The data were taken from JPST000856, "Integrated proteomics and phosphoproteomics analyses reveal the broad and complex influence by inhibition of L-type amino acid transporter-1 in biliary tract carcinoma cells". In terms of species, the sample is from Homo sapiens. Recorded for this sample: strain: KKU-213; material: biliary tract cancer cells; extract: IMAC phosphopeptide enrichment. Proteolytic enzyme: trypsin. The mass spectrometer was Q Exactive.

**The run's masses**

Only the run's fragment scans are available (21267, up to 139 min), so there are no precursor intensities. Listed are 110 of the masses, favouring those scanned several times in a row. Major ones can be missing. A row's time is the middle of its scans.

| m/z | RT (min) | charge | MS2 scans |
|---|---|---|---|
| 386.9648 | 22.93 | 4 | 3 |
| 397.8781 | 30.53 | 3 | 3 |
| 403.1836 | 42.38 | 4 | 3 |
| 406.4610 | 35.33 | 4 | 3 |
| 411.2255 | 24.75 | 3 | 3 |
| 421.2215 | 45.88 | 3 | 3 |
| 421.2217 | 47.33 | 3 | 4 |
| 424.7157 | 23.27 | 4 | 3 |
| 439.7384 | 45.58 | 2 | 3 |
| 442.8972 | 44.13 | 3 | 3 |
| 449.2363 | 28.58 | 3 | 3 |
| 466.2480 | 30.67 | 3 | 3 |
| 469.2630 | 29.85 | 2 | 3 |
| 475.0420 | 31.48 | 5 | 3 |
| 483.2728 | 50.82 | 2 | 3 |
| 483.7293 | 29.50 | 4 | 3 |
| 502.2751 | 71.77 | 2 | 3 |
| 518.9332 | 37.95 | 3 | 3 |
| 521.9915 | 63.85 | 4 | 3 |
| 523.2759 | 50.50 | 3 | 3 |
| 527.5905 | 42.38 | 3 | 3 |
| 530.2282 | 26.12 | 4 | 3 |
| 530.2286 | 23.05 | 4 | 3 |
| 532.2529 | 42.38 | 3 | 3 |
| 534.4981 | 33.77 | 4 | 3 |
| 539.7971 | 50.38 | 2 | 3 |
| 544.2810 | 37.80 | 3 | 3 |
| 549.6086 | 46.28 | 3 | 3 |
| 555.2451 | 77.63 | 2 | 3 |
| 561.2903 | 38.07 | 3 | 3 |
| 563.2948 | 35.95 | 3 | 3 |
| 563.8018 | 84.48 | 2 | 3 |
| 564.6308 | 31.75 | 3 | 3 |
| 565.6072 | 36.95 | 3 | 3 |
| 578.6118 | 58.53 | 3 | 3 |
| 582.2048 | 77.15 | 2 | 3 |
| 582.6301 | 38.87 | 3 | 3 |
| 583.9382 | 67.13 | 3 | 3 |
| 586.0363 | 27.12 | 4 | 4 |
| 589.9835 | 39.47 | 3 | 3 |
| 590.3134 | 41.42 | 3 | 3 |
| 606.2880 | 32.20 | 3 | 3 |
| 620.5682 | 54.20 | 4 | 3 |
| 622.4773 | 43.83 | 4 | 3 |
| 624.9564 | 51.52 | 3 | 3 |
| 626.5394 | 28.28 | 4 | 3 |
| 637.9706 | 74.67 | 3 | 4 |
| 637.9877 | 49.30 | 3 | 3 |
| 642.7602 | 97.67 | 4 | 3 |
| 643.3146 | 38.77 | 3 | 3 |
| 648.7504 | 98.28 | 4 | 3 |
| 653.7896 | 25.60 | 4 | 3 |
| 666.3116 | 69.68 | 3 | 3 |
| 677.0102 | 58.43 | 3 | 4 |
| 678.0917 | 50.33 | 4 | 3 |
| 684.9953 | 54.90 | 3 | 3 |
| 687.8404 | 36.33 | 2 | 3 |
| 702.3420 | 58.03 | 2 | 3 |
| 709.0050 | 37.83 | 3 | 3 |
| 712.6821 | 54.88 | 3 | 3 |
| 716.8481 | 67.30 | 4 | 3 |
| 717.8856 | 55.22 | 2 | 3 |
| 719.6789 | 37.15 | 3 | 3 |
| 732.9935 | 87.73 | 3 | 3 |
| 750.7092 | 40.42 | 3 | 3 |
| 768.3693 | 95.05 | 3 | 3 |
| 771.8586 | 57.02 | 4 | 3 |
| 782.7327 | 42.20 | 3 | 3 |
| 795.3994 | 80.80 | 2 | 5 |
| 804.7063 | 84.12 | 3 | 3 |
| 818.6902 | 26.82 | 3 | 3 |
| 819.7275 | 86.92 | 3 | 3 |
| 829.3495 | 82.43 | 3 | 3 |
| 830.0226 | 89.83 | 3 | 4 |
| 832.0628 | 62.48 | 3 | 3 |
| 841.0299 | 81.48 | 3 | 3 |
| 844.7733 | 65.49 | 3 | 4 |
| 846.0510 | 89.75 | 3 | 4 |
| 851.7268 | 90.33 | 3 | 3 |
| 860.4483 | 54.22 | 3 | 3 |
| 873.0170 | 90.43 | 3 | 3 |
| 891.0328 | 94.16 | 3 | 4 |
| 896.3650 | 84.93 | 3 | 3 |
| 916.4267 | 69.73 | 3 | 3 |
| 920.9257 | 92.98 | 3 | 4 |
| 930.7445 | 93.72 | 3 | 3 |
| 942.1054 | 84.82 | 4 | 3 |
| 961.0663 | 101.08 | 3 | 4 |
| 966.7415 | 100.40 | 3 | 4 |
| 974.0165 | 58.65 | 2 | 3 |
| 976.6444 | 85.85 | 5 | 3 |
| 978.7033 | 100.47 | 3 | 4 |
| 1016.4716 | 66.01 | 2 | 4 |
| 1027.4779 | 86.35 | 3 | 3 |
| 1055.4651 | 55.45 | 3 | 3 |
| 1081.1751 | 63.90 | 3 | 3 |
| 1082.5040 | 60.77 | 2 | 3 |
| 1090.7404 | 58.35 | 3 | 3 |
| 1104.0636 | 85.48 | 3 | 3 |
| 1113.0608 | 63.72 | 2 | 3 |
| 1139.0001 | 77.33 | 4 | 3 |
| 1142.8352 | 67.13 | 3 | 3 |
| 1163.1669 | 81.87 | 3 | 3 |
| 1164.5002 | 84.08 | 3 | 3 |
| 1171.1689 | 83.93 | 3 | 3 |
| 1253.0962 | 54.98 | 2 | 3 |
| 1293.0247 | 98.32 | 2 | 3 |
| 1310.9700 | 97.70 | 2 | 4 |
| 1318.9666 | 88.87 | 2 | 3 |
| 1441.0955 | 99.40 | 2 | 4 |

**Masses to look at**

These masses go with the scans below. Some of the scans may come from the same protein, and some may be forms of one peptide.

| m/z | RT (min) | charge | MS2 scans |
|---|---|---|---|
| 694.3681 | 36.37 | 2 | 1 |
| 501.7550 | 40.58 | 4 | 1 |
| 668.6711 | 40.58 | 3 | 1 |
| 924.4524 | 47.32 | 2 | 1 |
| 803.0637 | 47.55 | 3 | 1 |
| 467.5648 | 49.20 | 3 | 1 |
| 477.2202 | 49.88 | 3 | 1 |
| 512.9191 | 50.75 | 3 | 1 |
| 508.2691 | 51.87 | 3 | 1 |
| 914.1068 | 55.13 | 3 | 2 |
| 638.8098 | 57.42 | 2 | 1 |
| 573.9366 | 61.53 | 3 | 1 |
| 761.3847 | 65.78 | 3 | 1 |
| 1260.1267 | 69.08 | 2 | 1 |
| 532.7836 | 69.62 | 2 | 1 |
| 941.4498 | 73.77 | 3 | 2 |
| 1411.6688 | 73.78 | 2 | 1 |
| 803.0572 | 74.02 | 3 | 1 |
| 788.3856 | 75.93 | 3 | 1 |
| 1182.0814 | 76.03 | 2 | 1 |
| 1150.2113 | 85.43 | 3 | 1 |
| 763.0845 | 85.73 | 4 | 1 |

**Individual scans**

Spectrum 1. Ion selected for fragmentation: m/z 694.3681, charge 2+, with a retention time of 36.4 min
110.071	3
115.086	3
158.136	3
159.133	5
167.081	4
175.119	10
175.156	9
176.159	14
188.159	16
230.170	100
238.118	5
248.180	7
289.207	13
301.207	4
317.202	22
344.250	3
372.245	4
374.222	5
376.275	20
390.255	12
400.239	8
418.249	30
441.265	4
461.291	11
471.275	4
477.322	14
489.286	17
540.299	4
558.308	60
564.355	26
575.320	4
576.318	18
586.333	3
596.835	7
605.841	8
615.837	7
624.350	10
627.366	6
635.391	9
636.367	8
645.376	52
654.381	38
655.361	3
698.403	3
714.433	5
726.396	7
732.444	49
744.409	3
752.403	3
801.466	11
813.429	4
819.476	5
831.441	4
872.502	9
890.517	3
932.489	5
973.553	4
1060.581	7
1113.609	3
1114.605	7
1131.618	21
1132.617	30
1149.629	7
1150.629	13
Identified fragments: 376.275 [y1], 477.322 [y2], 564.355 [y3], 635.391 [y4], 732.444 [y5], 317.202 [b1], 418.249 [b2], 489.286 [b3], 714.433 [y5-H2O], 801.466 [y6-H3PO4], 872.502 [y7-H3PO4], 973.553 [y8-H3PO4], 400.239 [b2-H2O], 471.275 [b3-H2O], 558.308 [b4-H3PO4], 655.361 [b5-H3PO4], 726.396 [b6-H3PO4], 813.429 [b7-H3PO4], 289.207 [a1], 390.255 [a2], 461.291 [a3], 645.376 [p-H3PO4++], 230.170 [cleaved tag]
Match: (+229.16)-STAS(+79.97)PASTK(+229.16)
Confidence: confident, 99%
Source protein: MYND-type zinc finger-containing chromatin reader ZMYND8 (ZMYND8, Q9ULU4)

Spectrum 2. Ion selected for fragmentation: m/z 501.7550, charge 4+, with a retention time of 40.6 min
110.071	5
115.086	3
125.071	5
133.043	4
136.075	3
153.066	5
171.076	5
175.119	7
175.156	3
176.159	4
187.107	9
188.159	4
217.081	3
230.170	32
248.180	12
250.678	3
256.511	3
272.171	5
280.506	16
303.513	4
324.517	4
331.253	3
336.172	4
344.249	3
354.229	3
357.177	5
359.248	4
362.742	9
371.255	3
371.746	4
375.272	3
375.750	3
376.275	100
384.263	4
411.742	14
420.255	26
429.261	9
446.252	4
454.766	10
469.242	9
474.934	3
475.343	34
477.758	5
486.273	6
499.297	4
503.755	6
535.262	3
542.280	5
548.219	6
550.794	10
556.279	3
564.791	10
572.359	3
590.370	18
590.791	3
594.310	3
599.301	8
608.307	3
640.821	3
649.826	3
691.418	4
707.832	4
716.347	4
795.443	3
Identified fragments: 376.275 [y1], 475.343 [y2], 590.370 [y3], 691.418 [y4], 469.242 [b5++], 359.248 [y1-NH3], 572.359 [y3-H2O], 362.742 [b4-H3PO4++], 420.255 [b5-H3PO4++], 564.791 [b7-H3PO4++], 608.307 [b8-H3PO4++], 716.347 [b10-H3PO4++], 217.081 [ES internal], 133.043 [imm. C(cam)], 230.170 [cleaved tag]
Match: (+229.16)-RRLS(+79.97)DC(+57.02)ESTDVK(+229.16)
Confidence: confident, 98%
Source protein: Probable helicase senataxin (SETX, Q7Z333)

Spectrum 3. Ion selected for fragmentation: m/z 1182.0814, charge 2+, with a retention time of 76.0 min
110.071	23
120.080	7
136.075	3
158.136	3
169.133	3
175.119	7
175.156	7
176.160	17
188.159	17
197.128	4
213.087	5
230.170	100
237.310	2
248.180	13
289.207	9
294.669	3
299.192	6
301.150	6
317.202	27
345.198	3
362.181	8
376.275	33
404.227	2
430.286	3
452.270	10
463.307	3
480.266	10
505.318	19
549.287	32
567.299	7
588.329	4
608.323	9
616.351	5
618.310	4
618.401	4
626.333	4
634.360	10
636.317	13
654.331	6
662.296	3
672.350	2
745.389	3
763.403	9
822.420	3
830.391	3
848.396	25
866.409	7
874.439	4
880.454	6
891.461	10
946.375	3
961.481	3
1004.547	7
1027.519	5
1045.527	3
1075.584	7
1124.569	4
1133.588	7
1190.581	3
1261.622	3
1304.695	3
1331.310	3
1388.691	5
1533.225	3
Identified fragments: 376.275 [y1], 505.318 [y2], 634.360 [y3], 763.403 [y4], 891.461 [y5], 1004.547 [y6], 1075.584 [y7], 1304.695 [y9], 317.202 [b1], 480.266 [b2], 567.299 [b3], 946.375 [b6], 616.351 [y3-H2O], 745.389 [y4-H2O], 874.439 [y5-NH3], 549.287 [b3-H2O], 636.317 [b4-H3PO4], 848.396 [b6-H3PO4], 961.481 [b7-H3PO4], 1190.581 [b9-H3PO4], 1261.622 [b10-H3PO4], 289.207 [a1], 452.270 [a2], 213.087 [PD internal], 301.150 [TQA internal], 136.075 [imm. Y], 230.170 [cleaved tag]
Match: (+229.16)-SYSS(+79.97)PDITQAIQEEEK(+229.16)
Confidence: leaning, 80%
Not ruled out: (+229.16)-SYSSPDIT(+79.97)QAIQEEEK(+229.16) - doubtful, 5%
Too few site-determining ions to place the modification firmly.
Source protein: Ubiquitin carboxyl-terminal hydrolase 8 (USP8, P40818)

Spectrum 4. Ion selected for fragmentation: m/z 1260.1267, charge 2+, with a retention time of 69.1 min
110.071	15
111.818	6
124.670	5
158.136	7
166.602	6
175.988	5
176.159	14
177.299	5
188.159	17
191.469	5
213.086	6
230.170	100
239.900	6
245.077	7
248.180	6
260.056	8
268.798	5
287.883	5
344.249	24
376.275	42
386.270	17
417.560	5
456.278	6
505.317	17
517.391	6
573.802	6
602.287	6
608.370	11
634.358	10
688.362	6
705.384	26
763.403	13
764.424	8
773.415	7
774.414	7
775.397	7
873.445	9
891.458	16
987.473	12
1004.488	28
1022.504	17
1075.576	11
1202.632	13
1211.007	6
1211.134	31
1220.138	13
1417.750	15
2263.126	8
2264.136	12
Identified fragments: 376.275 [y1], 505.317 [y2], 634.358 [y3], 763.403 [y4], 891.458 [y5], 1075.576 [y7], 386.270 [b1], 873.445 [y5-H2O], 456.278 [b2-NH3], 705.384 [b4-H2O], 1004.488 [b7-H3PO4], 608.370 [a3], 1211.134 [p-H3PO4++], 230.170 [cleaved tag]
Match: (+229.16)-RSYSS(+79.97)PDITQAIQEEEK(+229.16)
Confidence: tentative, 45%
Not ruled out: (+229.16)-RSYS(+79.97)SPDITQAIQEEEK(+229.16) - doubtful, 30%; (+229.16)-RSYSSPDIT(+79.97)QAIQEEEK(+229.16) - doubtful, 15%; (+229.16)-RS(+79.97)YSSPDITQAIQEEEK(+229.16) - doubtful, 5%
Too few site-determining ions to place the modification firmly.
Source protein: Ubiquitin carboxyl-terminal hydrolase 8 (USP8, P40818)

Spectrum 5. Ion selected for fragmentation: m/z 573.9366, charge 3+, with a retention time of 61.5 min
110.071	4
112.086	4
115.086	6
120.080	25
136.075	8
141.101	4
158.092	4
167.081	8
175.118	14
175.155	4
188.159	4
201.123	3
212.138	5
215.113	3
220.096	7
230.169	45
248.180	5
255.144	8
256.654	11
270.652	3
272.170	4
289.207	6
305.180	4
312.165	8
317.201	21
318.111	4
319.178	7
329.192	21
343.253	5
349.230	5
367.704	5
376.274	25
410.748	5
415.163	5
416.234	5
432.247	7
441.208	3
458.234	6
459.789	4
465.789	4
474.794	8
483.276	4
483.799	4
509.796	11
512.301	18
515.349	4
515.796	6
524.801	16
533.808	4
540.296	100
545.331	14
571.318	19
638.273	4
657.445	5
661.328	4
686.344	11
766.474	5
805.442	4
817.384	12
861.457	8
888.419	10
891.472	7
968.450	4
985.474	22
Identified fragments: 175.118 [y1], 272.170 [y2], 329.192 [y3], 458.234 [y4], 571.318 [y5], 686.344 [y6], 817.384 [y7], 888.419 [y8], 985.474 [y9], 317.201 [b1], 638.273 [b4], 158.092 [y1-NH3], 255.144 [y2-NH3], 312.165 [y3-NH3], 441.208 [y4-NH3], 968.450 [y9-NH3], 483.276 [b3-H3PO4], 540.296 [b4-H3PO4], 805.442 [b7-H3PO4], 289.207 [a1], 318.111 [AMD internal], 415.163 [PAMD internal], 112.086 [imm. R-NH3], 230.169 [cleaved tag]
Match: (+229.16)-SPS(+79.97)GPPAMDLEGPR
Confidence: fairly confident, 95%
Source protein: Amyloid-beta A4 precursor protein-binding family A member 3 (APBA3, O96018)

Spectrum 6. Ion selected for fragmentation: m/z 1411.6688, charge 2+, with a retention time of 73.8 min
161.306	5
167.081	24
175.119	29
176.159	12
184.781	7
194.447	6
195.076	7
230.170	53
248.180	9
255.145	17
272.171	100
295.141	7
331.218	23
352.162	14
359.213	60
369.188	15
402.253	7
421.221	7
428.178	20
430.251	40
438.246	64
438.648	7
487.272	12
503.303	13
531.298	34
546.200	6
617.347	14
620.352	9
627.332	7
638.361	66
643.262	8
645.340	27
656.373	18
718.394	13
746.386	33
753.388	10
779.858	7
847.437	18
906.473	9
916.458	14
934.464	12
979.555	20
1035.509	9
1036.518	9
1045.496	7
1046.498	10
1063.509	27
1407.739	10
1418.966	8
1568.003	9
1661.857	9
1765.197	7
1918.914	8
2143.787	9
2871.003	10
Identified fragments: 175.119 [y1], 272.171 [y2], 359.213 [b1], 430.251 [b2], 531.298 [b3], 645.340 [b4], 746.386 [b5], 847.437 [b6], 934.464 [b7], 1063.509 [b8], 255.145 [y2-NH3], 438.246 [y4-H3PO4], 638.361 [y6-H3PO4], 753.388 [y7-H3PO4], 979.555 [y9-H3PO4], 779.858 [y14-NH3++], 1661.857 [y16-H3PO4], 627.332 [b4-H2O], 916.458 [b7-H2O], 1045.496 [b8-H2O], 331.218 [a1], 402.253 [a2], 503.303 [a3], 617.347 [a4], 718.394 [a5], 906.473 [a7], 1035.509 [a8], 428.178 [PSQD internal], 230.170 [cleaved tag], 1036.518 [a8 isotope]
Match: (+229.16)-EATNTTSEPSAPSQDLLDLSPS(+79.97)PR
Confidence: confident, 98%
Source protein: TOM1-like protein 1 (TOM1L1, O75674)

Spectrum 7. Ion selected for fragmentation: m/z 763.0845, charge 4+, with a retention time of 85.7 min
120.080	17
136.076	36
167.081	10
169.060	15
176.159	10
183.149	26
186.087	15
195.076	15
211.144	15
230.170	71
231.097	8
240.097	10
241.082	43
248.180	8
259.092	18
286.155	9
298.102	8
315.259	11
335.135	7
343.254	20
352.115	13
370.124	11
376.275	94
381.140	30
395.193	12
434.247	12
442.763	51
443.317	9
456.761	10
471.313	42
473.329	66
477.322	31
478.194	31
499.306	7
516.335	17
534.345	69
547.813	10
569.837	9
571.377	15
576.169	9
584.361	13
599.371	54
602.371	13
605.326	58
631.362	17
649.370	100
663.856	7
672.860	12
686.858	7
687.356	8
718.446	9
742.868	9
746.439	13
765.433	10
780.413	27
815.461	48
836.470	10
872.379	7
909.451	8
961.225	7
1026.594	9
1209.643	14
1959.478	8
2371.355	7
Identified fragments: none
Match: unidentified

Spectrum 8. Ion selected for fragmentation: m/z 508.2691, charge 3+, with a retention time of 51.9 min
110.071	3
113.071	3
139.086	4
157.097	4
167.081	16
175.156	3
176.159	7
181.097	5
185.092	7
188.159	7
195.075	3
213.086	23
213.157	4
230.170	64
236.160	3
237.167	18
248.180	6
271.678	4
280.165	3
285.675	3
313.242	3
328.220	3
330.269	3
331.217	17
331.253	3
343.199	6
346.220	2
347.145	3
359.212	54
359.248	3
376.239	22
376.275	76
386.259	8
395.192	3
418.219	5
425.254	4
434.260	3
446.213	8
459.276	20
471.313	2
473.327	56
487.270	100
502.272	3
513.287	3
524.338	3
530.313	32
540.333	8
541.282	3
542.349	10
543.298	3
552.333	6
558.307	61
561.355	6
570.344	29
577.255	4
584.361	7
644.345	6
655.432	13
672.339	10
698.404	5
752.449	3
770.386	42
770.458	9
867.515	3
Identified fragments: 376.275 [y1], 473.327 [y2], 237.167 [y2++], 359.212 [b1], 487.270 [b2], 558.307 [b3], 770.386 [b5], 359.248 [y1-NH3], 542.349 [y3-H3PO4], 271.678 [y3-H3PO4++], 655.432 [y4-H3PO4], 328.220 [y4-H3PO4++], 770.458 [y5-H3PO4], 867.515 [y6-H3PO4], 434.260 [y6-H3PO4++], 541.282 [b3-NH3], 331.217 [a1], 459.276 [a2], 530.313 [a3], 185.092 [PD-CO internal], 213.086 [PD internal], 230.170 [cleaved tag]
Match: (+229.16)-EQAPDIS(+79.97)PK(+229.16)
Confidence: confident, 99%
Source protein: Probable helicase senataxin (SETX, Q7Z333)

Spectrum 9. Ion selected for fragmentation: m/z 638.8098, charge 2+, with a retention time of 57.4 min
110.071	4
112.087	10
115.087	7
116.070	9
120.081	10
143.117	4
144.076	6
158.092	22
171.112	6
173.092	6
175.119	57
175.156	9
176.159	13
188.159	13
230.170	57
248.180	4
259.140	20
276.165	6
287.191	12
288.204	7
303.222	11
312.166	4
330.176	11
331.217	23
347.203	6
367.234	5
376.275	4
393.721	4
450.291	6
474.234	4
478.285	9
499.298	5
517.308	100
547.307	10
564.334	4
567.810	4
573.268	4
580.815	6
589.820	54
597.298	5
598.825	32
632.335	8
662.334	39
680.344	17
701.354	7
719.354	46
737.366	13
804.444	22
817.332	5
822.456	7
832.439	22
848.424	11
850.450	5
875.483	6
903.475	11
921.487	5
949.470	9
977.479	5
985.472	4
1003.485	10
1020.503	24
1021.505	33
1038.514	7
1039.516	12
Identified fragments: 175.119 [y1], 276.165 [y2], 347.203 [y3], 517.308 [y5], 632.335 [y6], 331.217 [b1], 478.285 [b2], 817.332 [b5], 158.092 [y1-NH3], 259.140 [y2-NH3], 330.176 [y3-NH3], 499.298 [y5-H2O], 701.354 [y7-H3PO4], 848.424 [y8-H3PO4], 547.307 [b3-H3PO4], 662.334 [b4-H3PO4], 719.354 [b5-H3PO4], 832.439 [b6-H3PO4], 903.475 [b7-H3PO4], 303.222 [a1], 450.291 [a2], 589.820 [p-H3PO4++], 143.117 [GL-CO internal], 171.112 [GL internal], 173.092 [AT internal], 112.087 [imm. R-NH3], 120.081 [imm. F], 230.170 [cleaved tag]
Match: (+229.16)-TFS(+79.97)DGLATR
Confidence: confident, 99%
Source protein: Pleckstrin homology-like domain family B member 1 (PHLDB1, Q86UU1)

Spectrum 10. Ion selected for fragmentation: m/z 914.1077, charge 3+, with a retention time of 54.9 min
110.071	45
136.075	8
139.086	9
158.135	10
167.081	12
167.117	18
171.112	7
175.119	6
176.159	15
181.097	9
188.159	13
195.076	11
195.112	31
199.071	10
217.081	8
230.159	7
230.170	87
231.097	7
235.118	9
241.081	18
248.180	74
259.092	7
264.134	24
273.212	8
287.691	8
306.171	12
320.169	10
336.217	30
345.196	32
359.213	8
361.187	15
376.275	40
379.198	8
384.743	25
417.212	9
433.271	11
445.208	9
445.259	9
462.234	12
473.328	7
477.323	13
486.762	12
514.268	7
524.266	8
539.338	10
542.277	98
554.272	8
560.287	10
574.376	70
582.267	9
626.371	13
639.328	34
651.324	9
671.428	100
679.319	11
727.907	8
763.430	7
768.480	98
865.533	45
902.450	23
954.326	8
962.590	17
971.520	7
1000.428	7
Identified fragments: 376.275 [y1], 477.323 [y2], 574.376 [y3], 287.691 [y3++], 671.428 [y4], 336.217 [y4++], 768.480 [y5], 384.743 [y5++], 865.533 [y6], 433.271 [y6++], 962.590 [y7], 345.196 [b1], 230.159 [y2-H2O++], 542.277 [b3-H3PO4], 639.328 [b4-H3PO4], 1000.428 [b7-H3PO4], 445.259 [a2], 167.117 [PP-CO internal], 195.112 [PP internal], 235.118 [HP internal], 379.198 [PPPS internal], 445.208 [PPSY internal], 582.267 [PPSYH internal], 679.319 [PPPSYH internal], 110.071 [imm. H], 136.075 [imm. Y], 230.170 [cleaved tag]
Match: (+229.16)-DQS(+79.97)PPPS(+79.97)PPPSYHPPPPPTK(+229.16) at M+2
Confidence: leaning, 65%
Not ruled out: (+229.16)-DQS(+79.97)PPPSPPPS(+79.97)YHPPPPPTK(+229.16) at M+2 - doubtful, 20%; (+229.16)-DQSPPPS(+79.97)PPPS(+79.97)YHPPPPPTK(+229.16) at M+2 - doubtful, 5%; (+229.16)-DQS(+79.97)PPPSPPPSY(+79.97)HPPPPPTK(+229.16) at M+2 - doubtful, 5%
Too few site-determining ions to place the modification firmly.
Source protein: NHS-like protein 3 (NHSL3, Q9P206)

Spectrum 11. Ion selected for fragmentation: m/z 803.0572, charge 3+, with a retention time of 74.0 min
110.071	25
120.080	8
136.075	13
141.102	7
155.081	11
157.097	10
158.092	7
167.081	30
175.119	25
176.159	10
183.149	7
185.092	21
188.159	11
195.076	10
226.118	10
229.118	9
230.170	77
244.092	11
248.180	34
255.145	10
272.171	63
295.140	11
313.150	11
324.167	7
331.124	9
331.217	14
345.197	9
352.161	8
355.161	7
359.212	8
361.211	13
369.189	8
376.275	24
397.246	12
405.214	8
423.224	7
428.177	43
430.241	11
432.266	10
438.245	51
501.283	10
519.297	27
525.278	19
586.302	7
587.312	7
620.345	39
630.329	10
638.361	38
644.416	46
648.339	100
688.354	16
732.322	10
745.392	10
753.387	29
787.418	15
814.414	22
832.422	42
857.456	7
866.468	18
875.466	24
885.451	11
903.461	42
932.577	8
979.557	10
Relative to scan 6, the neutral mass is about 415.17 Da lighter. The peaks in common include scan 6's y1 and y2. Moved by the same mass: that scan's b5 to 331.217 (b1 here), b6 to 432.266 (b2 here), b7 to 519.297 (b3 here), b8 to 648.339 (b4 here).
Identified fragments: 175.119 [y1], 272.171 [y2], 331.217 [b1], 432.266 [b2], 519.297 [b3], 648.339 [b4], 745.392 [b5], 832.422 [b6], 903.461 [b7], 158.092 [y1-NH3], 255.145 [y2-NH3], 438.245 [y4-H3PO4], 525.278 [y5-H3PO4], 638.361 [y6-H3PO4], 753.387 [y7-H3PO4], 866.468 [y8-H3PO4], 979.557 [y9-H3PO4], 501.283 [b3-H2O], 630.329 [b4-H2O], 814.414 [b6-H2O], 885.451 [b7-H2O], 620.345 [a4], 875.466 [a7], 157.097 [PS-CO internal], 167.081 [PS-H2O internal], 185.092 [PS internal], 229.118 [DL internal], 244.092 [QD internal], 295.140 [PSQ-H2O internal], 313.150 [PSQ internal], 331.124 [SQD internal], 428.177 [PSQD internal], 230.170 [cleaved tag]
Match: (+229.16)-TTSEPSAPSQDLLDLSPS(+79.97)PR
Confidence: confident, 98%
Source protein: TOM1-like protein 1 (TOM1L1, O75674)

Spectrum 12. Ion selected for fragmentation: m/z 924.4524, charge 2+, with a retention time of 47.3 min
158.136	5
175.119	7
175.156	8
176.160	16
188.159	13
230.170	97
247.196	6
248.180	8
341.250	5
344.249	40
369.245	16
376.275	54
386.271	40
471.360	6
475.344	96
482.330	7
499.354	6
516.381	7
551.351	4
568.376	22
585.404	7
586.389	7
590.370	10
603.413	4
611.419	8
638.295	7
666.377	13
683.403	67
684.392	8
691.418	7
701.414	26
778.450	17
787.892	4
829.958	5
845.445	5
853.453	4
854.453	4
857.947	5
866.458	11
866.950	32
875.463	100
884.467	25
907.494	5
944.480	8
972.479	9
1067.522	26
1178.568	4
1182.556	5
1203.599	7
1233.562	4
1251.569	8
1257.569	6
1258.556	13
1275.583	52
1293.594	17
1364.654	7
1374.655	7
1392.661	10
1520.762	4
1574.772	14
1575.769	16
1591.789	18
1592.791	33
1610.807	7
Against scan 2, this peptide measures about 156.10 Da lighter. The peaks in common include that scan's y1, y2, y3 and y4.
Identified fragments: 376.275 [y1], 475.344 [y2], 590.370 [y3], 691.418 [y4], 778.450 [y5], 907.494 [y6], 1067.522 [y7], 1182.556 [y8], 386.271 [b1], 499.354 [b2], 1251.569 [y9-H3PO4], 1364.654 [y10-H3PO4], 482.330 [b2-NH3], 568.376 [b3-H3PO4], 683.403 [b4-H3PO4], 972.479 [b6-H3PO4], 1275.583 [b9-H3PO4], 638.295 [b9-H3PO4++], 1374.655 [b10-H3PO4], 471.360 [a2], 875.463 [p-H3PO4++], 230.170 [cleaved tag]
Match: (+229.16)-RLS(+79.97)DC(+57.02)ESTDVK(+229.16)
Confidence: confident, 99%
Source protein: Probable helicase senataxin (SETX, Q7Z333)

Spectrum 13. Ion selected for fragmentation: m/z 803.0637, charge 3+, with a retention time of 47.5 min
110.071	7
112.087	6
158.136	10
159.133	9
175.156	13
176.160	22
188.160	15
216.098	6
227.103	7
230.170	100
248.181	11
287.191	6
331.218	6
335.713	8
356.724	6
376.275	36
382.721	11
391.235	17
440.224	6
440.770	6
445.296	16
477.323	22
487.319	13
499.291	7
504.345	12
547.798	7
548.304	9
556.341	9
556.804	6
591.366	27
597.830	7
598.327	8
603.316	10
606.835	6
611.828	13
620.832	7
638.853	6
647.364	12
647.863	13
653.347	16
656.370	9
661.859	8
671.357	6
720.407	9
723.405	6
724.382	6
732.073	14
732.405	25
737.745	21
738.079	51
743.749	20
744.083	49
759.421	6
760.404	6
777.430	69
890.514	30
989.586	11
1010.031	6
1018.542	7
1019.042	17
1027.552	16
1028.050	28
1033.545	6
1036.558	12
Identified fragments: 376.275 [y1], 477.323 [y2], 591.366 [y3], 720.407 [y4], 777.430 [y5], 890.514 [y6], 989.586 [y7], 331.218 [b1], 487.319 [b2], 759.421 [y5-H2O], 760.404 [y5-NH3], 556.341 [b3-H3PO4], 356.724 [b4-H3PO4++], 440.224 [b5-H3PO4++], 112.087 [imm. R-NH3], 230.170 [cleaved tag]
Match: (+229.16)-TRS(+79.97)RS(+79.97)PESQVIGENTK(+229.16)
Confidence: fairly confident, 95%
Source protein: Isoform 2 of Zinc finger Ran-binding domain-containing protein 2 (ZRANB2, O95218-2)

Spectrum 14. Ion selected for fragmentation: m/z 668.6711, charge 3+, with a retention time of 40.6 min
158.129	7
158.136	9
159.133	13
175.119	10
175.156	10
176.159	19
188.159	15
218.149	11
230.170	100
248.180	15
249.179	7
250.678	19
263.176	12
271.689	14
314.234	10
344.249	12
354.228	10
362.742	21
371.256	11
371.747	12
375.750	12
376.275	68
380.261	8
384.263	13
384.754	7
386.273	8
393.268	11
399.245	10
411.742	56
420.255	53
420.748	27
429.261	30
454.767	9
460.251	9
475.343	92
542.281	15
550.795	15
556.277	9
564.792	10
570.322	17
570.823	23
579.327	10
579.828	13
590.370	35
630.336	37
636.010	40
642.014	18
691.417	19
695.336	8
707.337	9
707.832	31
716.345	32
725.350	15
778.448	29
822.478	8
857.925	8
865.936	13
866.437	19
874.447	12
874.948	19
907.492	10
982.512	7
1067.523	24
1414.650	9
The same neutral mass as scan 2, in a different charge state and at about the same time. Recurring here: scan 2's y1, y2, y3 and y4.
Identified fragments: 376.275 [y1], 475.343 [y2], 590.370 [y3], 691.417 [y4], 778.448 [y5], 907.492 [y6], 1067.523 [y7], 386.273 [b1], 271.689 [b2++], 263.176 [b2-NH3++], 362.742 [b4-H3PO4++], 420.255 [b5-H3PO4++], 564.792 [b7-H3PO4++], 716.345 [b10-H3PO4++], 636.010 [p-H3PO4+++], 230.170 [cleaved tag]
Match: (+229.16)-RRLS(+79.97)DC(+57.02)ESTDVK(+229.16)
Confidence: confident, 99%
Source protein: Probable helicase senataxin (SETX, Q7Z333)

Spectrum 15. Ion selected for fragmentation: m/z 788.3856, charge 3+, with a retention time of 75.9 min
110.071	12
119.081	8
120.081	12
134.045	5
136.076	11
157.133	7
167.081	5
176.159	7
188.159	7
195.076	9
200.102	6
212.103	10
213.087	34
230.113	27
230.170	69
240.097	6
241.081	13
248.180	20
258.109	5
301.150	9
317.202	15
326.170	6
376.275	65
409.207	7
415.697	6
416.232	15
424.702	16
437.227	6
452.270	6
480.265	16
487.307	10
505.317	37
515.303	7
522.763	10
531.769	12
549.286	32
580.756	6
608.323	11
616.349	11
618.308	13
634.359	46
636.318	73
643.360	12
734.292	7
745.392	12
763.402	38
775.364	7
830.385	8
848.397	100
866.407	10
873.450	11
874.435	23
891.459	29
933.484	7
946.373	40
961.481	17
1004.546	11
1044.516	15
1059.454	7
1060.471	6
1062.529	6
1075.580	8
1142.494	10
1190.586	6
Identified fragments: 376.275 [y1], 505.317 [y2], 634.359 [y3], 763.402 [y4], 891.459 [y5], 1004.546 [y6], 1075.580 [y7], 317.202 [b1], 480.265 [b2], 734.292 [b4], 946.373 [b6], 1059.454 [b7], 487.307 [y2-H2O], 616.349 [y3-H2O], 745.392 [y4-H2O], 873.450 [y5-H2O], 874.435 [y5-NH3], 437.227 [y5-H2O++], 549.286 [b3-H3PO4], 636.318 [b4-H3PO4], 848.397 [b6-H3PO4], 961.481 [b7-H3PO4], 1062.529 [b8-H3PO4], 1142.494 [b8-H2O], 1190.586 [b9-H3PO4], 452.270 [a2], 200.102 [QA internal], 212.103 [TQ-H2O internal], 213.087 [PD internal], 230.113 [TQ internal], 240.097 [QE-H2O internal], 258.109 [QE internal], 301.150 [TQA internal], 326.170 [PDI internal], 136.076 [imm. Y], 230.170 [cleaved tag]
Match: (+229.16)-SYS(+79.97)SPDITQAIQEEEK(+229.16)
Confidence: tentative, 60%
Not ruled out: (+229.16)-SYSS(+79.97)PDITQAIQEEEK(+229.16) - tentative, 40%
Too few site-determining ions to place the modification firmly.
Source protein: Ubiquitin carboxyl-terminal hydrolase 8 (USP8, P40818)

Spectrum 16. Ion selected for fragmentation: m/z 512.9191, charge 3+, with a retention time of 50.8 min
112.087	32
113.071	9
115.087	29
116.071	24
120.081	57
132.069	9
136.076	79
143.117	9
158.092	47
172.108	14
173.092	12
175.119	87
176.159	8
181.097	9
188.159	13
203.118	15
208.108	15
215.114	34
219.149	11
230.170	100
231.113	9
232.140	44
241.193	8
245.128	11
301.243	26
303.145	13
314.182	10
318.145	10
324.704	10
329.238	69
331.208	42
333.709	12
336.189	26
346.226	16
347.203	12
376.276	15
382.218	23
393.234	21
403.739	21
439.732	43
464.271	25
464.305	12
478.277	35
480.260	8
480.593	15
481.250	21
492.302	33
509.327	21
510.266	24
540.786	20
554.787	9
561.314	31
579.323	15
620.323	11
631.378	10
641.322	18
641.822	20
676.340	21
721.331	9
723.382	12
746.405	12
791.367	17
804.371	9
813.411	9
Identified fragments: 175.119 [y1], 232.140 [y2], 331.208 [y3], 478.277 [y4], 329.238 [b1], 492.302 [b2], 324.704 [b3++], 382.218 [b4++], 439.732 [b5++], 158.092 [y1-NH3], 215.114 [y2-NH3], 314.182 [y3-NH3], 561.314 [y5-H3PO4], 676.340 [y6-H3PO4], 791.367 [y7-H3PO4], 631.378 [b3-NH3], 746.405 [b4-NH3], 481.250 [b6-H3PO4++], 554.787 [b7-H3PO4++], 301.243 [a1], 464.305 [a2], 480.260 [p-H3PO4+++], 112.087 [imm. R-NH3], 120.081 [imm. F], 136.076 [imm. Y], 230.170 [cleaved tag]
Match: (+229.16)-VYRDDT(+79.97)FVGR
Confidence: confident, 99%
Source protein: NHS-like protein 3 (NHSL3, Q9P206)

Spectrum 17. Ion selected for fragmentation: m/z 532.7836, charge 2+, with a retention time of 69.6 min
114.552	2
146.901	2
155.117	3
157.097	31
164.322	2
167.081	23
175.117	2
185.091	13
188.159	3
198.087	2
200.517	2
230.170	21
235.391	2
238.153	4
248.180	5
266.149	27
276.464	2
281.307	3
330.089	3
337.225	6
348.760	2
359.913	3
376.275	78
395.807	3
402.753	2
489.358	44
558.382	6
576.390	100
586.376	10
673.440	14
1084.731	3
Identified fragments: 376.275 [y1], 489.358 [y2], 576.390 [y3], 673.440 [y4], 337.225 [y4++], 558.382 [y3-H2O], 157.097 [PS-CO internal], 167.081 [PS-H2O internal], 185.091 [PS internal], 230.170 [cleaved tag]
Match: (+42.01)-PAT(+79.97)PSLK(+229.16)
Confidence: confident, 98%
Source protein: Nascent polypeptide-associated complex subunit alpha, muscle-specific form (NACA, E9PAV3) (or a close relative)

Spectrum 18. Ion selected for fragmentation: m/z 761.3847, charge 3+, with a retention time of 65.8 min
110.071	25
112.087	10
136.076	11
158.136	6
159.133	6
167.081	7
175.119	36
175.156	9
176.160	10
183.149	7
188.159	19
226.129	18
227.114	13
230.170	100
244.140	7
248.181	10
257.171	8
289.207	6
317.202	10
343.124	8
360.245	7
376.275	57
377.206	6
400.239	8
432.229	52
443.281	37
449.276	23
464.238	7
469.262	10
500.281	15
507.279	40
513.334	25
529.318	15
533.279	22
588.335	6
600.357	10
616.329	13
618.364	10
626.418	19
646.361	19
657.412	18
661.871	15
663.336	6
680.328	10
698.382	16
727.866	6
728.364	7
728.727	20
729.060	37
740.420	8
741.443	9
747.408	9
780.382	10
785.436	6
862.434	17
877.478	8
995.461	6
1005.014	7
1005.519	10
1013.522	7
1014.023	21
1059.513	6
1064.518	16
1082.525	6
Identified fragments: 376.275 [y1], 513.334 [y2], 257.171 [y2++], 626.418 [y3], 741.443 [y4], 449.276 [y5++], 317.202 [b1], 432.229 [b2], 533.279 [b3], 646.361 [b4], 747.408 [b5], 862.434 [b6], 661.871 [y9-H3PO4++], 1059.513 [b8-H3PO4], 289.207 [a1], 618.364 [a4], 728.727 [p-H3PO4+++], 110.071 [imm. H], 112.087 [imm. R-NH3], 230.170 [cleaved tag], 729.060 [p-H3PO4+++ isotope]
Match: (+229.16)-SDTLTDS(+79.97)QIDRDLHK(+229.16)
Confidence: confident, 99%
Source protein: Probable helicase senataxin (SETX, Q7Z333)

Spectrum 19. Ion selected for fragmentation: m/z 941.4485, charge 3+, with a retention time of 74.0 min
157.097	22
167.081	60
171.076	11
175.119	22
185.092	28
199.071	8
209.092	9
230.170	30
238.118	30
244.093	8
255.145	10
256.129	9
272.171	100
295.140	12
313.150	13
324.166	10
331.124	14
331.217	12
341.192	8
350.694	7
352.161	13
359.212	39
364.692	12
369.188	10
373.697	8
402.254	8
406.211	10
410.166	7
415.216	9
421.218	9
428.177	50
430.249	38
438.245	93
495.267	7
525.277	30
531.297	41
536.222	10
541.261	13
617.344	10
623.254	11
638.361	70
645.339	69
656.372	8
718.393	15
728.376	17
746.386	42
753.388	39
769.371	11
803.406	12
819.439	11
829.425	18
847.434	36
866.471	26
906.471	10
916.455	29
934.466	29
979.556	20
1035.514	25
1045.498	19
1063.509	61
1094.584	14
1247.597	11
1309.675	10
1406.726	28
Same neutral mass as scan 6, in a different charge state and at about the same time. Shared peaks include that scan's b3, b4, b5, b6, b7, b8, y1 and y2.
Identified fragments: 175.119 [y1], 272.171 [y2], 536.222 [y4], 623.254 [y5], 359.212 [b1], 430.249 [b2], 531.297 [b3], 645.339 [b4], 746.386 [b5], 847.434 [b6], 934.466 [b7], 1063.509 [b8], 1247.597 [b10], 255.145 [y2-NH3], 341.192 [y3-H3PO4], 438.245 [y4-H3PO4], 525.277 [y5-H3PO4], 638.361 [y6-H3PO4], 753.388 [y7-H3PO4], 866.471 [y8-H3PO4], 979.556 [y9-H3PO4], 1094.584 [y10-H3PO4], 1309.675 [y12-H3PO4], 1406.726 [y13-H3PO4], 728.376 [b5-H2O], 829.425 [b6-H2O], 916.455 [b7-H2O], 1045.498 [b8-H2O], 331.217 [a1], 402.254 [a2], 617.344 [a4], 718.393 [a5], 819.439 [a6], 906.471 [a7], 1035.514 [a8], 157.097 [PS-CO internal], 167.081 [PS-H2O internal], 185.092 [PS internal], 238.118 [PSA-H2O internal], 244.093 [QD internal], 256.129 [PSA internal], 295.140 [PSQ-H2O internal], 313.150 [PSQ internal], 331.124 [SQD internal], 428.177 [PSQD internal], 541.261 [PSQDL internal], 230.170 [cleaved tag]
Match: (+229.16)-EATNTTSEPSAPSQDLLDLSPS(+79.97)PR
Confidence: confident, 99%
Source protein: TOM1-like protein 1 (TOM1L1, O75674)

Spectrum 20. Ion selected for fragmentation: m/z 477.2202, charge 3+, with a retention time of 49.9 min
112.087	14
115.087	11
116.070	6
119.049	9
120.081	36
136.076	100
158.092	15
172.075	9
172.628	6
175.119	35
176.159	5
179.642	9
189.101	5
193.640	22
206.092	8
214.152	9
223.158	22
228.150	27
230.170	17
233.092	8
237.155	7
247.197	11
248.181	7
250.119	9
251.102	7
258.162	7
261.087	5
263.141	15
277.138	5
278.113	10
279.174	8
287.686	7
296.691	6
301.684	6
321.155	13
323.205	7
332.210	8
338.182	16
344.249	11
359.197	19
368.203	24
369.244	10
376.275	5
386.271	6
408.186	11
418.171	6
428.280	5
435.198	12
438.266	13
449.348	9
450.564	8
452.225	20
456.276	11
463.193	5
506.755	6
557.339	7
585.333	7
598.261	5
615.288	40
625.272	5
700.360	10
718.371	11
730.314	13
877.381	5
Identified fragments: 175.119 [y1], 338.182 [y2], 452.225 [y3], 615.288 [y4], 730.314 [y5], 877.381 [y6], 386.271 [b1], 193.640 [b1++], 277.138 [b2++], 408.186 [b4++], 158.092 [y1-NH3], 321.155 [y2-NH3], 435.198 [y3-NH3], 598.261 [y4-NH3], 228.150 [b2-H3PO4++], 301.684 [b3-H3PO4++], 359.197 [b4-H3PO4++], 250.119 [YN-CO internal], 278.113 [YN internal], 112.087 [imm. R-NH3], 120.081 [imm. F], 136.076 [imm. Y], 230.170 [cleaved tag]
Match: (+229.16)-RS(+79.97)FDYNYR
Confidence: confident, 99%
Source protein: Serine/arginine-rich splicing factor 10 (SRSF10, O75494)

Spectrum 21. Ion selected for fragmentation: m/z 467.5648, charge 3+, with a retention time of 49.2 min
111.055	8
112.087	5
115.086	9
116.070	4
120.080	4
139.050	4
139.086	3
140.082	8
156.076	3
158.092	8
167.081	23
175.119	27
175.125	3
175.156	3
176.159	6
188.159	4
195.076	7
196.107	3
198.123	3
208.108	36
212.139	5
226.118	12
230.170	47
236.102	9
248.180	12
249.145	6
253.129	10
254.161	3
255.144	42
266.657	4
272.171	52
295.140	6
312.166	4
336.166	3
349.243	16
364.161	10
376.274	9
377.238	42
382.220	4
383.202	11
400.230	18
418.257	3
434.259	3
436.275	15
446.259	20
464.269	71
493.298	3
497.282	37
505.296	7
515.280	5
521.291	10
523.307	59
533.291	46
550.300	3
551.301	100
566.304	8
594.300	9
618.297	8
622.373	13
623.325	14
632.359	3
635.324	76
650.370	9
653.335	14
Identified fragments: 175.119 [y1], 272.171 [y2], 400.230 [y3], 497.282 [y4], 249.145 [y4++], 377.238 [b1], 464.269 [b2], 551.301 [b3], 650.370 [b4], 158.092 [y1-NH3], 254.161 [y2-H2O], 255.144 [y2-NH3], 382.220 [y3-H2O], 383.202 [y3-NH3], 566.304 [y5-H3PO4], 653.335 [y6-H3PO4], 446.259 [b2-H2O], 533.291 [b3-H2O], 632.359 [b4-H2O], 349.243 [a1], 436.275 [a2], 523.307 [a3], 622.373 [a4], 198.123 [PQ-CO internal], 226.118 [PQ internal], 112.087 [imm. R-NH3], 120.080 [imm. F], 230.170 [cleaved tag]
Match: (+229.16)-FSSVSS(+79.97)PQPR
Confidence: fairly confident, 90%
Not ruled out: (+229.16)-FSSVS(+79.97)SPQPR - doubtful, 5%
Too few site-determining ions to place the modification firmly.
Source protein: NHS-like protein 3 (NHSL3, Q9P206)

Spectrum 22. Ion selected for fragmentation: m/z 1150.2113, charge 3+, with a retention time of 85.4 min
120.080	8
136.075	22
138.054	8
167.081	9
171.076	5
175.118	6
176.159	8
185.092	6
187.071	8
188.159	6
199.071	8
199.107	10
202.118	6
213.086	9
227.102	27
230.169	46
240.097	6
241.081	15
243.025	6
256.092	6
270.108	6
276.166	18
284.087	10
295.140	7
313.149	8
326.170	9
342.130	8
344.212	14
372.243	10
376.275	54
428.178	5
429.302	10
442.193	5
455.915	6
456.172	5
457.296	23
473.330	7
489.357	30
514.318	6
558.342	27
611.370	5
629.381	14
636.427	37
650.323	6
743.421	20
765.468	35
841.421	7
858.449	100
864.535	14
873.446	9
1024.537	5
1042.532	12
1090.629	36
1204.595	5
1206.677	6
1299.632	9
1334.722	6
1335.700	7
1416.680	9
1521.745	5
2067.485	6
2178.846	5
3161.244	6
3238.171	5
Identified fragments: 376.275 [y1], 489.357 [y2], 636.427 [y3], 765.468 [y4], 864.535 [y5], 1090.629 [y7], 344.212 [b1], 457.296 [b2], 558.342 [b3], 629.381 [b4], 743.421 [b5], 858.449 [b6], 1042.532 [b8], 1299.632 [b10], 611.370 [b4-H2O], 841.421 [b6-NH3], 429.302 [a2], 167.081 [PS-H2O internal], 185.092 [PS internal], 187.071 [EG internal], 199.107 [PE-CO internal], 213.086 [DP internal], 227.102 [PE internal], 295.140 [PSQ-H2O internal], 313.149 [PSQ internal], 326.170 [PEV internal], 342.130 [EDP internal], 428.178 [DPSQ internal], 442.193 [PSQE internal], 120.080 [imm. F], 136.075 [imm. Y], 230.169 [cleaved tag]
Match: (+229.16)-NLTANDPSQEYVAS(+79.97)EGEEDPEVEFLK(+229.16)
Confidence: tentative, 55%
Not ruled out: (+229.16)-NLTANDPSQEY(+79.97)VASEGEEDPEVEFLK(+229.16) - tentative, 45%
Too few site-determining ions to place the modification firmly.
Source protein: Corepressor interacting with RBPJ 1 (CIR1, Q86X95)

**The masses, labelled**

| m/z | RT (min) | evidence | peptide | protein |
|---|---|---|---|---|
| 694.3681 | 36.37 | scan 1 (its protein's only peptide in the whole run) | (+229.16)-STAS(+79.97)PASTK(+229.16) | ZMYND8 (rests on one peptide) |
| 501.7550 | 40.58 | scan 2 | (+229.16)-RRLS(+79.97)DC(+57.02)ESTDVK(+229.16) | SETX |
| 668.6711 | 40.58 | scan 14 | (+229.16)-RRLS(+79.97)DC(+57.02)ESTDVK(+229.16) | SETX |
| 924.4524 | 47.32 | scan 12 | (+229.16)-RLS(+79.97)DC(+57.02)ESTDVK(+229.16) | SETX |
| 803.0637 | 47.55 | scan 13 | (+229.16)-TRS(+79.97)RS(+79.97)PESQVIGENTK(+229.16) | ZRANB2 |
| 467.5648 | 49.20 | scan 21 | (+229.16)-FSSVSS(+79.97)PQPR (site uncertain) | NHSL3 |
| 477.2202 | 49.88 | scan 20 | (+229.16)-RS(+79.97)FDYNYR | SRSF10 |
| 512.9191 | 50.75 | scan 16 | (+229.16)-VYRDDT(+79.97)FVGR | NHSL3 |
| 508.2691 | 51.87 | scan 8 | (+229.16)-EQAPDIS(+79.97)PK(+229.16) | SETX |
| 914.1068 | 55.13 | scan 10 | (+229.16)-DQS(+79.97)PPPS(+79.97)PPPSYHPPPPPTK(+229.16) at M+2 (site uncertain) | NHSL3 |
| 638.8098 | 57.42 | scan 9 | (+229.16)-TFS(+79.97)DGLATR | PHLDB1 |
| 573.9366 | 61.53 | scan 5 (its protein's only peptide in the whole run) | (+229.16)-SPS(+79.97)GPPAMDLEGPR | APBA3 (rests on one peptide) |
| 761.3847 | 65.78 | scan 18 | (+229.16)-SDTLTDS(+79.97)QIDRDLHK(+229.16) | SETX |
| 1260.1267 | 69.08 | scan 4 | (+229.16)-RSYSS(+79.97)PDITQAIQEEEK(+229.16) (site uncertain) | USP8 |
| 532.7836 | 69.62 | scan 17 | (+42.01)-PAT(+79.97)PSLK(+229.16) | NACA (or a close relative) |
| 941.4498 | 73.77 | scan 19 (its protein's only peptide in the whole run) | (+229.16)-EATNTTSEPSAPSQDLLDLSPS(+79.97)PR | TOM1L1 (rests on one peptide) |
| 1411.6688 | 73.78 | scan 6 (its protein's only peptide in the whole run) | (+229.16)-EATNTTSEPSAPSQDLLDLSPS(+79.97)PR | TOM1L1 (rests on one peptide) |
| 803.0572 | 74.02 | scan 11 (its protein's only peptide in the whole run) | (+229.16)-TTSEPSAPSQDLLDLSPS(+79.97)PR | TOM1L1 (rests on one peptide) |
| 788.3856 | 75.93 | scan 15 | (+229.16)-SYS(+79.97)SPDITQAIQEEEK(+229.16) (site uncertain) | USP8 |
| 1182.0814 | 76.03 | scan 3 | (+229.16)-SYSS(+79.97)PDITQAIQEEEK(+229.16) (site uncertain) | USP8 |
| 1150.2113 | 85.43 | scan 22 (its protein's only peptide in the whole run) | (+229.16)-NLTANDPSQEYVAS(+79.97)EGEEDPEVEFLK(+229.16) (site uncertain) | CIR1 (rests on one peptide) |
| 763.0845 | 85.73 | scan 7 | unassigned | - |

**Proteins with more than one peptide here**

- Scans 2, 8, 12, 14 and 18: 4 peptides of Probable helicase senataxin (SETX, Q7Z333). These scans cover residues 941-964 and 1363-1374 of its 2677 residues.
- Scans 3, 4 and 15: 2 peptides of Ubiquitin carboxyl-terminal hydrolase 8 (USP8, P40818). These scans cover residues 715-731 of its 1118 residues.
- Scans 6, 11 and 19: 2 peptides of TOM1-like protein 1 (TOM1L1, O75674). These scans cover residues 302-325 of its 476 residues.
- Scans 10, 16 and 21: 3 peptides of NHS-like protein 3 (NHSL3, Q9P206). These scans cover residues 240-249, 337-346 and 667-686 of its 1035 residues.